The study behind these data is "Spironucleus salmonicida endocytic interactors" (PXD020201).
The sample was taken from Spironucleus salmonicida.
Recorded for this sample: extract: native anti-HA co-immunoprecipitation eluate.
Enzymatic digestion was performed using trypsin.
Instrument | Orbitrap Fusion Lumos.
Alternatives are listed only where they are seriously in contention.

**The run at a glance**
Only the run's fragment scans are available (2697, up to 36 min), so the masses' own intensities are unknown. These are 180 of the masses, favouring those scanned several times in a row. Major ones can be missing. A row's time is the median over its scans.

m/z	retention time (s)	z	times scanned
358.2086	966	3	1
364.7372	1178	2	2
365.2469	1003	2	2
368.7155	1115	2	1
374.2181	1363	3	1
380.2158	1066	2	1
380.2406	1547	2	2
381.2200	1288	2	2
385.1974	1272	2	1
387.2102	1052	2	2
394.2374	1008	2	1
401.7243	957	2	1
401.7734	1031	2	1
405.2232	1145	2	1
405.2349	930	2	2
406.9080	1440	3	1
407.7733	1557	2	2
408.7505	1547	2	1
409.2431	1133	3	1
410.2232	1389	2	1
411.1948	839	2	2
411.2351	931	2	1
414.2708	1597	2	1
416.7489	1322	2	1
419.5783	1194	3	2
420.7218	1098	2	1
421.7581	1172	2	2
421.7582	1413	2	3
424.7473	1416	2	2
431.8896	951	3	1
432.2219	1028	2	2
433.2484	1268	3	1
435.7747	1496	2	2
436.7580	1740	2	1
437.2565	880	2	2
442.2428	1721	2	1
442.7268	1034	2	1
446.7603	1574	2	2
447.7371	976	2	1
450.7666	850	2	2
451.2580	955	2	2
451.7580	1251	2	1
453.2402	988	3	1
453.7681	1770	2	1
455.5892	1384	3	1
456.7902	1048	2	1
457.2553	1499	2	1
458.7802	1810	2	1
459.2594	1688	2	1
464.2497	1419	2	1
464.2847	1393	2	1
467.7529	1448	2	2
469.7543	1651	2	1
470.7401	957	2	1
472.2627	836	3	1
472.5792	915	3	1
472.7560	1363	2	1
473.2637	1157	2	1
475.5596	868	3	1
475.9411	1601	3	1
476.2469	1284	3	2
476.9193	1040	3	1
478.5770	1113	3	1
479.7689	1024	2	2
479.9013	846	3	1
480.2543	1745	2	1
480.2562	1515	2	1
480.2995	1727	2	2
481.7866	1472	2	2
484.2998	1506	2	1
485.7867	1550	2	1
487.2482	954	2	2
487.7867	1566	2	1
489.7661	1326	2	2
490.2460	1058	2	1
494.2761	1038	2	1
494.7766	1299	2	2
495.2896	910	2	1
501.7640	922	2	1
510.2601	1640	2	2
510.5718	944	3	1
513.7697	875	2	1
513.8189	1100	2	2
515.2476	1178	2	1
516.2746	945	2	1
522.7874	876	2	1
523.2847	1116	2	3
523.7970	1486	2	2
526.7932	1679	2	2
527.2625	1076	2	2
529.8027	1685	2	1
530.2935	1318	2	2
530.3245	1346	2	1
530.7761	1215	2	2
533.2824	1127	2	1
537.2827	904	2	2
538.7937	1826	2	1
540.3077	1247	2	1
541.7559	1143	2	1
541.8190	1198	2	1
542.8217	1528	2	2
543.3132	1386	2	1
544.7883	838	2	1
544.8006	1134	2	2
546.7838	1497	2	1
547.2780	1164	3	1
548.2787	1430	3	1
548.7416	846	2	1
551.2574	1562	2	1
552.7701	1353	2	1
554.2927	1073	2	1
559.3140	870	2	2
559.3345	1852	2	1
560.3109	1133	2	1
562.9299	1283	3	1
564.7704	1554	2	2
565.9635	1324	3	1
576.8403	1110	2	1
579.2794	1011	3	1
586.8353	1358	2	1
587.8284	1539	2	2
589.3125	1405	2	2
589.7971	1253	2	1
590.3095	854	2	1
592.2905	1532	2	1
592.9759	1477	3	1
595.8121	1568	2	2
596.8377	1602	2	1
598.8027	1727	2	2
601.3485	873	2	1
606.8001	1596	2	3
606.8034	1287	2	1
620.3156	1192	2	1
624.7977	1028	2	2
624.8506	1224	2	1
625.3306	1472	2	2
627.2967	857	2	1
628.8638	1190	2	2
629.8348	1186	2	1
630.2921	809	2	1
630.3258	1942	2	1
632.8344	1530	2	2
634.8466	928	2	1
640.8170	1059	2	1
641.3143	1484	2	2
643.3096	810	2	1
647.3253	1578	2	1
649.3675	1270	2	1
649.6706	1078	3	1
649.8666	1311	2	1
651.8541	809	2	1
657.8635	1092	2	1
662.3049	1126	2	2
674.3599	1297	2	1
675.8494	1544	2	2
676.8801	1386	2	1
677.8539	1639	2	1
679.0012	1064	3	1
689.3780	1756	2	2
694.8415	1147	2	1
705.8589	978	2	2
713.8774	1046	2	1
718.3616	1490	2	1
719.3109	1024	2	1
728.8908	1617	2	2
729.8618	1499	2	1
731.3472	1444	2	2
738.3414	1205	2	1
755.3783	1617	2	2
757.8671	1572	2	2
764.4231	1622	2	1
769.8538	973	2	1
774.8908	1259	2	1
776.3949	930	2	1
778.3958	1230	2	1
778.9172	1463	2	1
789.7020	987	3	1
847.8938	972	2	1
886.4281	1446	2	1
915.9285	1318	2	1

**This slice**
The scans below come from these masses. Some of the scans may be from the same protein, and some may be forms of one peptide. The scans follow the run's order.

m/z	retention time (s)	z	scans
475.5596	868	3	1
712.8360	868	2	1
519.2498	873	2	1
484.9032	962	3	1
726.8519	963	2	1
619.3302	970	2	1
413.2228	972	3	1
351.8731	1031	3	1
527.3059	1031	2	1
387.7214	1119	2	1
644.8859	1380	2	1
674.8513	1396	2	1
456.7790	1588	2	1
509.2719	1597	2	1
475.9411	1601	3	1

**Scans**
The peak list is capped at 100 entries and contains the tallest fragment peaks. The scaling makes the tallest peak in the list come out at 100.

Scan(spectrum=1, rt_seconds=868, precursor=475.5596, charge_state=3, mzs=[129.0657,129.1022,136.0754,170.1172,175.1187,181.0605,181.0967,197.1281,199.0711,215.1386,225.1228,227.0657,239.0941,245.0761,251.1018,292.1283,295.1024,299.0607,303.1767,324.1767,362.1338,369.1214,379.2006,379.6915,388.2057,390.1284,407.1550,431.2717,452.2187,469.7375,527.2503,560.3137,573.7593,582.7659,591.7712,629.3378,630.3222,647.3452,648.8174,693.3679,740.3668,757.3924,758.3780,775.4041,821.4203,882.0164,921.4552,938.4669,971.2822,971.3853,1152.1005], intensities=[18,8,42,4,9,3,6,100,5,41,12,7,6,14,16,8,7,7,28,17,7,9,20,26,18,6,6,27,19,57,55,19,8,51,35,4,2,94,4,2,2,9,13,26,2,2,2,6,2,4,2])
Proposed peptides:
1. EIEDYQSEKGAR | 99%
Source protein: 26S proteasome non-ATPase regulatory subunit 2 (SS50377_22796, A0A9P8LJM2)
Annotated peaks: 129.0657 = int. GA, 136.0754 = imm(Y), 175.1187 = y(1), 215.1386 = a(2), 225.1228 = b(2)-18, 227.0657 = int. ED-18, 245.0761 = int. ED, 292.1283 = int. YQ, 303.1767 = y(3), 324.1767 = y(6)^2, 379.2006 = y(7)-18^2, 379.6915 = y(7)-17^2, 388.2057 = y(7)^2, 407.1550 = int. DYQ, 431.2717 = y(4), 469.7375 = y(8)^2, 527.2503 = y(9)^2, 560.3137 = y(5), 582.7659 = y(10)-18^2, 591.7712 = y(10)^2, 629.3378 = y(6)-18, 630.3222 = y(6)-17, 647.3452 = y(6), 757.3924 = y(7)-18, 758.3780 = y(7)-17, 775.4041 = y(7), 938.4669 = y(8)

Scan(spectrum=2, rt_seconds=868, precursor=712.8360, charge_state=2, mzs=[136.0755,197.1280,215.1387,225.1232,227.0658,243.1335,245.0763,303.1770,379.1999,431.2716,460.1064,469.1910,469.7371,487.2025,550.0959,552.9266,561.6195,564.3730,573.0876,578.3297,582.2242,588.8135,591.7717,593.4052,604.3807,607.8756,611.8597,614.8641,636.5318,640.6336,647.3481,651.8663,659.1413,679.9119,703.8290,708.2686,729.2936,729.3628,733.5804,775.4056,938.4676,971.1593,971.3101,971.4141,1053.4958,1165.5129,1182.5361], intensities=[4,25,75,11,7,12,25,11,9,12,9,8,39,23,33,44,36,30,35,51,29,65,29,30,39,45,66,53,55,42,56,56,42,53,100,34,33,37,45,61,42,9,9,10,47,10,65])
Same neutral mass as scan 1, at another charge and at about the same time. The peaks in common include scan 1's y(3), y(4), y(6), y(7), y(8), y(8)^2 and y(10)^2.
Proposed peptides:
1. EIEDYQSEKGAR | 99%
Source protein: 26S proteasome non-ATPase regulatory subunit 2 (SS50377_22796, A0A9P8LJM2)
Annotated peaks: 136.0755 = imm(Y), 215.1387 = a(2), 225.1232 = b(2)-18, 243.1335 = b(2), 303.1770 = y(3), 379.1999 = y(7)-18^2, 431.2716 = y(4), 469.1910 = b(4)-18, 469.7371 = y(8)^2, 487.2025 = b(4), 591.7717 = y(10)^2, 647.3481 = y(6), 703.8290 = prec-18^2, 775.4056 = y(7), 938.4676 = y(8), 1053.4958 = y(9), 1165.5129 = y(10)-17, 1182.5361 = y(10)

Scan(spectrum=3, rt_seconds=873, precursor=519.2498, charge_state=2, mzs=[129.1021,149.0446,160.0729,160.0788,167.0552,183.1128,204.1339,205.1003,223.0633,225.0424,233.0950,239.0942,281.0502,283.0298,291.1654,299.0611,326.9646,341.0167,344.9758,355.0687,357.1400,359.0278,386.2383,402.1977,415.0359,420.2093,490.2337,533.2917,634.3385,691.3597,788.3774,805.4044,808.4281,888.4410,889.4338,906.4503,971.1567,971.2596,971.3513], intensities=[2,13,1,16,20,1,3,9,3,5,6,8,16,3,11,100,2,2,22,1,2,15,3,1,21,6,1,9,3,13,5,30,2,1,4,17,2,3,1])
Proposed peptides:
1. MTNGTLESGK | 99%
Source protein: 26S proteasome non-ATPase regulatory subunit 2 (SS50377_22796, A0A9P8LJM2)
Annotated peaks: 129.1021 = y(1)-18, 204.1339 = y(2), 205.1003 = a(2), 233.0950 = b(2), 291.1654 = y(3), 402.1977 = y(4)-18, 420.2093 = y(4), 533.2917 = y(5), 634.3385 = y(6), 691.3597 = y(7), 788.3774 = y(8)-17, 805.4044 = y(8), 888.4410 = y(9)-18, 906.4503 = y(9)

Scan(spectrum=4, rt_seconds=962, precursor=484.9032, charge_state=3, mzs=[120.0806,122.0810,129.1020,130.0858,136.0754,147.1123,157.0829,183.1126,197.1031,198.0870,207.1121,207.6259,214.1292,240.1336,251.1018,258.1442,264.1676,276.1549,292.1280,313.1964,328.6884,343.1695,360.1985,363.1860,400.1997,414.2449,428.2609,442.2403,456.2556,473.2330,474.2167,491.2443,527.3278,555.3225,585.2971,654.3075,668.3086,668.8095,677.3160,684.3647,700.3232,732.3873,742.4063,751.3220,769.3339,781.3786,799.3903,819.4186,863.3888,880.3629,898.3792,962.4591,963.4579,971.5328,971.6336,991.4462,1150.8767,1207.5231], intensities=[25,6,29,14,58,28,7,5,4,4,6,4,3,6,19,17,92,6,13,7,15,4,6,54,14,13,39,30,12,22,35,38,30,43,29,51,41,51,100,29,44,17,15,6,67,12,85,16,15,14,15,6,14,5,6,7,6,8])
Proposed peptides:
1. VGREIEDYQSEK | 99%
Source protein: 26S proteasome non-ATPase regulatory subunit 2 (SS50377_22796, A0A9P8LJM2)
Annotated peaks: 129.1020 = a(2), 130.0858 = y(1)-17, 136.0754 = imm(Y), 147.1123 = y(1), 214.1292 = int. GR, 258.1442 = y(2)-18, 276.1549 = y(2), 292.1280 = int. YQ, 313.1964 = b(3), 343.1695 = int. GRE, 363.1860 = y(3), 400.1997 = b(7)^2, 414.2449 = a(4), 442.2403 = b(4), 456.2556 = int. GREI, 473.2330 = y(4)-18, 474.2167 = y(4)-17, 491.2443 = y(4), 527.3278 = a(5), 555.3225 = b(5), 654.3075 = y(5), 668.3086 = y(11)-18^2, 668.8095 = y(11)-18^2 iso1, 677.3160 = y(11)^2, 684.3647 = b(6), 751.3220 = y(6)-18, 769.3339 = y(6), 781.3786 = b(7)-18, 799.3903 = b(7), 880.3629 = y(7)-18, 898.3792 = y(7), 962.4591 = b(8)

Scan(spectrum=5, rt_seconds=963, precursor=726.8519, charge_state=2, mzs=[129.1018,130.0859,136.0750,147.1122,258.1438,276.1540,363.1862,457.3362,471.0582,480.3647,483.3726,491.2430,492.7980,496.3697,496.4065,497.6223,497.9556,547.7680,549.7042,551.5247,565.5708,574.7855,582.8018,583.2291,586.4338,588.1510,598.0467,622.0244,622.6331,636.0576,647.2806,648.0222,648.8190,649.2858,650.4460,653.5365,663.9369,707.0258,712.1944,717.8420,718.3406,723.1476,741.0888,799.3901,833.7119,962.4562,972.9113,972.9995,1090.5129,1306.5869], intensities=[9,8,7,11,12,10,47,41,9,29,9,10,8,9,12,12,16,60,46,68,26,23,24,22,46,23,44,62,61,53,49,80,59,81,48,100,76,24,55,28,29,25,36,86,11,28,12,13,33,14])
Same neutral mass as scan 4, in a different charge state and at about the same time. The peaks in common include that scan's b(7), b(8), y(1), y(2), y(3) and y(4).
Proposed peptides:
1. VGREIEDYQSEK | 99%
Source protein: 26S proteasome non-ATPase regulatory subunit 2 (SS50377_22796, A0A9P8LJM2)
Annotated peaks: 129.1018 = a(2), 130.0859 = y(1)-17, 136.0750 = imm(Y), 147.1122 = y(1), 258.1438 = y(2)-18, 276.1540 = y(2), 363.1862 = y(3), 491.2430 = y(4), 717.8420 = prec-18^2, 718.3406 = prec-17^2, 799.3901 = b(7), 962.4562 = b(8), 1090.5129 = b(9), 1306.5869 = b(11)

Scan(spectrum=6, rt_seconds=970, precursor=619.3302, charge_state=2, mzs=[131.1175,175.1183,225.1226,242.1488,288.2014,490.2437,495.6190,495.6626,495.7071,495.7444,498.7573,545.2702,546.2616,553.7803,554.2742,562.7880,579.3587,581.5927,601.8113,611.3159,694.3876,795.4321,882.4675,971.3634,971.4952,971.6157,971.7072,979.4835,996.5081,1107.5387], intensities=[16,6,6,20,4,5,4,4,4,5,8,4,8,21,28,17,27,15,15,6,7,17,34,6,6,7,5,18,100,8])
Proposed peptides:
1. LQNSTDKYIR | 99%
Source protein: 26S proteasome non-ATPase regulatory subunit 2 (SS50377_22796, A0A9P8LJM2)
Annotated peaks: 175.1183 = y(1), 225.1226 = b(2)-17, 242.1488 = b(2), 288.2014 = y(2), 490.2437 = y(8)-17^2, 498.7573 = y(8)^2, 553.7803 = y(9)-18^2, 554.2742 = y(9)-17^2, 562.7880 = y(9)^2, 579.3587 = y(4), 694.3876 = y(5), 795.4321 = y(6), 882.4675 = y(7), 979.4835 = y(8)-17, 996.5081 = y(8), 1107.5387 = y(9)-17

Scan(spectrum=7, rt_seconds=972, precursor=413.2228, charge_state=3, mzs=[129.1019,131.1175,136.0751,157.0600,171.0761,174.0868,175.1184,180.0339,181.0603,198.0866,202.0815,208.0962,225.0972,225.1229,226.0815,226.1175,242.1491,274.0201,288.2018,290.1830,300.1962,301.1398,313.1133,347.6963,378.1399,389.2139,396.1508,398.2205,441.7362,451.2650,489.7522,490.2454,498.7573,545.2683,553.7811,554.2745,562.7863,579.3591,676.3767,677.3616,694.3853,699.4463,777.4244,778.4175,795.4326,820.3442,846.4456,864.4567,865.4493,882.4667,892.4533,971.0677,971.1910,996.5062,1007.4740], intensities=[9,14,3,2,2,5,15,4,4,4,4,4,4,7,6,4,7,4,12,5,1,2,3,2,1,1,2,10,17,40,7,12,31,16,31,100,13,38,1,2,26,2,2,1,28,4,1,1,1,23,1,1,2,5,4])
The same neutral mass as scan 6, at another charge and at about the same time. Recurring here: that scan's y(2), y(4), y(5), y(6), y(7), y(8), y(8)^2 and y(9)^2.
Proposed peptides:
1. LQNSTDKYIR | 99%
Source protein: 26S proteasome non-ATPase regulatory subunit 2 (SS50377_22796, A0A9P8LJM2)
Annotated peaks: 136.0751 = imm(Y), 174.0868 = int. NS-28, 175.1184 = y(1), 202.0815 = int. NS, 225.1229 = b(2)-17, 242.1491 = b(2), 288.2018 = y(2), 290.1830 = y(4)^2, 347.6963 = y(5)^2, 389.2139 = y(6)-18^2, 398.2205 = y(6)^2, 441.7362 = y(7)^2, 451.2650 = y(3), 489.7522 = y(8)-18^2, 490.2454 = y(8)-17^2, 498.7573 = y(8)^2, 553.7811 = y(9)-18^2, 554.2745 = y(9)-17^2, 562.7863 = y(9)^2, 579.3591 = y(4), 676.3767 = y(5)-18, 677.3616 = y(5)-17, 694.3853 = y(5), 777.4244 = y(6)-18, 795.4326 = y(6), 864.4567 = y(7)-18, 882.4667 = y(7), 996.5062 = y(8)

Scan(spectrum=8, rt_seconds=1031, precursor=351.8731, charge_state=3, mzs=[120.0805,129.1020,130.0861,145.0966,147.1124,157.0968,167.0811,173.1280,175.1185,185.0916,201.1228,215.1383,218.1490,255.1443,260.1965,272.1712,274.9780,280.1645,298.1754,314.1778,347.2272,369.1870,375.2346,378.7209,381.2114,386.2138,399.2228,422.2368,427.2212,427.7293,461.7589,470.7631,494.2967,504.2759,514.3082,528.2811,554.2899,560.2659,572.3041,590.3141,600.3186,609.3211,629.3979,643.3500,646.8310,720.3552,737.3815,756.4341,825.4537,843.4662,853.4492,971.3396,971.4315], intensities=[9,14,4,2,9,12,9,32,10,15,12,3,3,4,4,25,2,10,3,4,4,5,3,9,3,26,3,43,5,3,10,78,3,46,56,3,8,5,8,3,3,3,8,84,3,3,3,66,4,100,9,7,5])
Proposed peptides:
1. IPSLEKNPR | 99%
Source protein: 26S proteasome non-ATPase regulatory subunit 2 (SS50377_22796, A0A9P8LJM2)
Annotated peaks: 157.0968 = int. PS-28, 167.0811 = int. PS-18, 173.1280 = int. SL-28, 175.1185 = y(1), 185.0916 = int. PS, 201.1228 = int. SL, 255.1443 = y(2)-17, 272.1712 = y(2), 280.1645 = b(3)-18, 298.1754 = b(3), 314.1778 = y(8)^3, 369.1870 = y(3)-17, 378.7209 = y(6)^2, 386.2138 = y(3), 422.2368 = y(7)^2, 427.2212 = int. PSLE, 461.7589 = y(8)-18^2, 470.7631 = y(8)^2, 514.3082 = y(4), 643.3500 = y(5), 756.4341 = y(6), 825.4537 = y(7)-18, 843.4662 = y(7)
Probably mixed in: STKQDFSIK (3+), giving 147.1124 = y(1), 260.1965 = y(2), 347.2272 = y(3), 494.2967 = y(4), 560.2659 = b(5), 609.3211 = y(5), 737.3815 = y(6)

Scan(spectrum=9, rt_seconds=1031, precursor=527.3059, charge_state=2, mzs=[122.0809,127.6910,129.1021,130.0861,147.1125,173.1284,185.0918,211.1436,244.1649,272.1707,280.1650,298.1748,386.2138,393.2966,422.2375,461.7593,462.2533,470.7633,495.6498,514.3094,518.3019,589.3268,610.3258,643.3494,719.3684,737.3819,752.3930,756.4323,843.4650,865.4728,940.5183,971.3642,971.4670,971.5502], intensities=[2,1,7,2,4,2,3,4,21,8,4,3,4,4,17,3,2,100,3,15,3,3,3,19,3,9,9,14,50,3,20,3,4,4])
The same neutral mass as scan 8, in a different charge state and at about the same time. Recurring here: that scan's y(2), y(3), y(4), y(5), y(6), y(7), y(7)^2 and y(8)^2.
Proposed peptides:
1. IPSLEKNPR | 99%
Source protein: 26S proteasome non-ATPase regulatory subunit 2 (SS50377_22796, A0A9P8LJM2)
Annotated peaks: 185.0918 = int. PS, 211.1436 = b(2), 272.1707 = y(2), 280.1650 = b(3)-18, 298.1748 = b(3), 386.2138 = y(3), 422.2375 = y(7)^2, 461.7593 = y(8)-18^2, 462.2533 = y(8)-17^2, 470.7633 = y(8)^2, 514.3094 = y(4), 518.3019 = prec-18^2, 643.3494 = y(5), 756.4323 = y(6), 843.4650 = y(7), 940.5183 = y(8)

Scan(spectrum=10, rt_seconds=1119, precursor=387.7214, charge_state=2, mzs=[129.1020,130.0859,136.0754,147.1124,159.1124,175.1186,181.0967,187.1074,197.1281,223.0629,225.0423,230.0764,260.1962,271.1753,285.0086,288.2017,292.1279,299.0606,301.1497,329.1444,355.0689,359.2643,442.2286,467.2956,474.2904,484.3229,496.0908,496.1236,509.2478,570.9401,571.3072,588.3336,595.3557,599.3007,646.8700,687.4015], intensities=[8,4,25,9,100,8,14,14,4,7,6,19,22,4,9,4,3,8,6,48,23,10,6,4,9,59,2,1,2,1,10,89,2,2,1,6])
Proposed peptides:
1. SVNDVLK | 99%
Source protein: 26S proteasome non-ATPase regulatory subunit 2 (SS50377_22796, A0A9P8LJM2)
Annotated peaks: 129.1020 = y(1)-18, 130.0859 = y(1)-17, 147.1124 = y(1), 159.1124 = a(2), 187.1074 = b(2), 230.0764 = int. ND, 260.1962 = y(2), 301.1497 = b(3), 329.1444 = int. VND, 359.2643 = y(3), 442.2286 = int. NDVL, 474.2904 = y(4), 571.3072 = y(5)-17, 588.3336 = y(5), 687.4015 = y(6)

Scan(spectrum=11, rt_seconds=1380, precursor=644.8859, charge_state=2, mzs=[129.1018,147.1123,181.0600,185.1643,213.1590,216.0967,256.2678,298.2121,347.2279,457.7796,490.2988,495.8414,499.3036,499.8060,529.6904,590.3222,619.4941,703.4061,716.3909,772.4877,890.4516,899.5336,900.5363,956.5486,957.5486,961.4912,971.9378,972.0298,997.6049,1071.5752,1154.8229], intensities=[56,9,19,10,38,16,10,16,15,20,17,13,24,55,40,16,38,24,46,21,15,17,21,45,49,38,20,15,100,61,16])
Proposed peptides:
1. KYPQTGQLLLK | 90%
Source protein: 26S proteasome non-ATPase regulatory subunit 2 (SS50377_22796, A0A9P8LJM2)
Annotated peaks: 129.1018 = y(1)-18, 147.1123 = y(1), 490.2988 = y(9)-18^2, 499.3036 = y(9)^2, 772.4877 = y(7), 900.5363 = y(8), 997.6049 = y(9)
Probably mixed in: SQDGPVLQSLSR (2+), giving 216.0967 = b(2), 590.3222 = y(5), 703.4061 = y(6), 899.5336 = y(8), 956.5486 = y(9), 1071.5752 = y(10)

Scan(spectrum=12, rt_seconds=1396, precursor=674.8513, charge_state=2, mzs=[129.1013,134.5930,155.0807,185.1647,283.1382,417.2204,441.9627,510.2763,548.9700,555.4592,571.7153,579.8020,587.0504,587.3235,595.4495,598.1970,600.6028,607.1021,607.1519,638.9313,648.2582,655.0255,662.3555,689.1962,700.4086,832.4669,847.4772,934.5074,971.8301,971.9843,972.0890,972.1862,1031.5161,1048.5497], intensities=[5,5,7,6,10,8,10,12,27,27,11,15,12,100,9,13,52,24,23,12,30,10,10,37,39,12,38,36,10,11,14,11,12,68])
Proposed peptides:
1. ATQNSFIGLQNR | 99%
Source protein: Uncharacterized protein (SS50377_16954, V6LR85)
Annotated peaks: 155.0807 = b(2)-18, 283.1382 = b(3)-18, 417.2204 = y(3), 579.8020 = y(10)-18^2, 587.3235 = y(5), 700.4086 = y(6), 847.4772 = y(7), 934.5074 = y(8), 1031.5161 = y(9)-17, 1048.5497 = y(9)

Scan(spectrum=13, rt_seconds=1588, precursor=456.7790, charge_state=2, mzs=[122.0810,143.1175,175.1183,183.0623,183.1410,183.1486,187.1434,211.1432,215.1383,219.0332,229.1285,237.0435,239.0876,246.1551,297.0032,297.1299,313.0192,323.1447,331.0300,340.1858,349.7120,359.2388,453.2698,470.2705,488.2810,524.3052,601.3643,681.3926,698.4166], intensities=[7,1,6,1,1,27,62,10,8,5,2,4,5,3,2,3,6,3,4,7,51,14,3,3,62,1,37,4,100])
Proposed peptides:
1. TLPIELAR | 99%
Source protein: 26S proteasome non-ATPase regulatory subunit 2 (SS50377_22796, A0A9P8LJM2)
Annotated peaks: 175.1183 = y(1), 183.1486 = int. LP-28, 187.1434 = a(2), 211.1432 = int. LP, 215.1383 = b(2), 229.1285 = y(2)-17, 246.1551 = y(2), 340.1858 = int. PIE, 349.7120 = y(6)^2, 359.2388 = y(3), 453.2698 = int. LPIE, 470.2705 = y(4)-18, 488.2810 = y(4), 524.3052 = int. PIELA, 601.3643 = y(5), 681.3926 = y(6)-17, 698.4166 = y(6)

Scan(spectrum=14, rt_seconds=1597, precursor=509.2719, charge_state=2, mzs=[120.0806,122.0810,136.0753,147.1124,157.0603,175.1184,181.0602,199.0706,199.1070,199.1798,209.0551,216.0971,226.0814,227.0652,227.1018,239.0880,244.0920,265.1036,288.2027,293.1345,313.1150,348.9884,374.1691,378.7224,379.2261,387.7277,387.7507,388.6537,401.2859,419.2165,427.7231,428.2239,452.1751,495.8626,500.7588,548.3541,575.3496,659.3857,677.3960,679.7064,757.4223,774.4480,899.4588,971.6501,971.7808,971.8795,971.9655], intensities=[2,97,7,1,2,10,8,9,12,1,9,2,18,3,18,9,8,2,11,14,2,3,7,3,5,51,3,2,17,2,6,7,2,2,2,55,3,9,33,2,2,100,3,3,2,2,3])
Proposed peptides:
1. ENPEFLLR | 99%
Source protein: 26S proteasome non-ATPase regulatory subunit 2 (SS50377_22796, A0A9P8LJM2)
Annotated peaks: 120.0806 = imm(F), 175.1184 = y(1), 199.1070 = int. PE-28, 216.0971 = a(2), 226.0814 = b(2)-18, 227.0652 = b(2)-17, 227.1018 = int. PE, 244.0920 = b(2), 288.2027 = y(2), 374.1691 = int. PEF, 378.7224 = y(6)-18^2, 387.7277 = y(6)^2, 401.2859 = y(3), 452.1751 = b(4)-18, 500.7588 = prec-17^2, 548.3541 = y(4), 659.3857 = y(5)-18, 677.3960 = y(5), 757.4223 = y(6)-17, 774.4480 = y(6)

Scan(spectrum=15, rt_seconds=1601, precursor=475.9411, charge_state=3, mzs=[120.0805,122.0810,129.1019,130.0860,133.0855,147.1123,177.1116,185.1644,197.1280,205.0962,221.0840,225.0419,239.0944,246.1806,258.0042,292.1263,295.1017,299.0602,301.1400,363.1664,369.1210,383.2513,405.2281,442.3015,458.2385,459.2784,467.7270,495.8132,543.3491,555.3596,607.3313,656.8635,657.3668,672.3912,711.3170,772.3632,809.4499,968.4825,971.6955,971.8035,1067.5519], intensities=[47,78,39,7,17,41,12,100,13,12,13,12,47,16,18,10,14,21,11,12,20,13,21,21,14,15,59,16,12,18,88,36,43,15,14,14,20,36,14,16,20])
Proposed peptides:
1. LVGFSLHETPVVK | 99%
Source protein: 26S proteasome non-ATPase regulatory subunit 2 (SS50377_22796, A0A9P8LJM2)
Annotated peaks: 120.0805 = imm(F), 129.1019 = y(1)-18, 130.0860 = y(1)-17, 147.1123 = y(1), 185.1644 = a(2), 246.1806 = y(2), 292.1263 = int. GFS, 405.2281 = y(7)^2, 442.3015 = y(4), 543.3491 = y(5), 607.3313 = y(11)^2, 656.8635 = y(12)^2, 657.3668 = y(12)^2 iso1, 672.3912 = y(6), 809.4499 = y(7)

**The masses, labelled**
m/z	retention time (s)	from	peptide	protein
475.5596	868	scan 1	EIEDYQSEKGAR	26S proteasome non-ATPase regulatory subunit 2 (A0A9P8LJM2)
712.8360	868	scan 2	EIEDYQSEKGAR	26S proteasome non-ATPase regulatory subunit 2 (A0A9P8LJM2)
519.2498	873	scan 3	MTNGTLESGK	26S proteasome non-ATPase regulatory subunit 2 (A0A9P8LJM2)
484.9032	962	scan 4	VGREIEDYQSEK	26S proteasome non-ATPase regulatory subunit 2 (A0A9P8LJM2)
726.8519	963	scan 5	VGREIEDYQSEK	26S proteasome non-ATPase regulatory subunit 2 (A0A9P8LJM2)
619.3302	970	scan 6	LQNSTDKYIR	26S proteasome non-ATPase regulatory subunit 2 (A0A9P8LJM2)
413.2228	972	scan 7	LQNSTDKYIR	26S proteasome non-ATPase regulatory subunit 2 (A0A9P8LJM2)
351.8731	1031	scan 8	IPSLEKNPR	26S proteasome non-ATPase regulatory subunit 2 (A0A9P8LJM2)
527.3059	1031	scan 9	IPSLEKNPR	26S proteasome non-ATPase regulatory subunit 2 (A0A9P8LJM2)
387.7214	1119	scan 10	SVNDVLK	26S proteasome non-ATPase regulatory subunit 2 (A0A9P8LJM2)
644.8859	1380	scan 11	KYPQTGQLLLK	26S proteasome non-ATPase regulatory subunit 2 (A0A9P8LJM2)
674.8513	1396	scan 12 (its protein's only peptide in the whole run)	ATQNSFIGLQNR	Uncharacterized protein (V6LR85) (rests on one peptide)
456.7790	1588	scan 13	TLPIELAR	26S proteasome non-ATPase regulatory subunit 2 (A0A9P8LJM2)
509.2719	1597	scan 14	ENPEFLLR	26S proteasome non-ATPase regulatory subunit 2 (A0A9P8LJM2)
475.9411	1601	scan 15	LVGFSLHETPVVK	26S proteasome non-ATPase regulatory subunit 2 (A0A9P8LJM2)

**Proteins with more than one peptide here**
- Scans 1, 2, 3, 4, 5, 6, 7, 8, 9, 10, 11, 13, 14 and 15: 10 peptides of 26S proteasome non-ATPase regulatory subunit 2 (SS50377_22796, A0A9P8LJM2). These scans cover residues 57-67, 90-97, 264-270, 348-357, 388-397, 510-518, 723-730 and 901-928 of its 970 residues.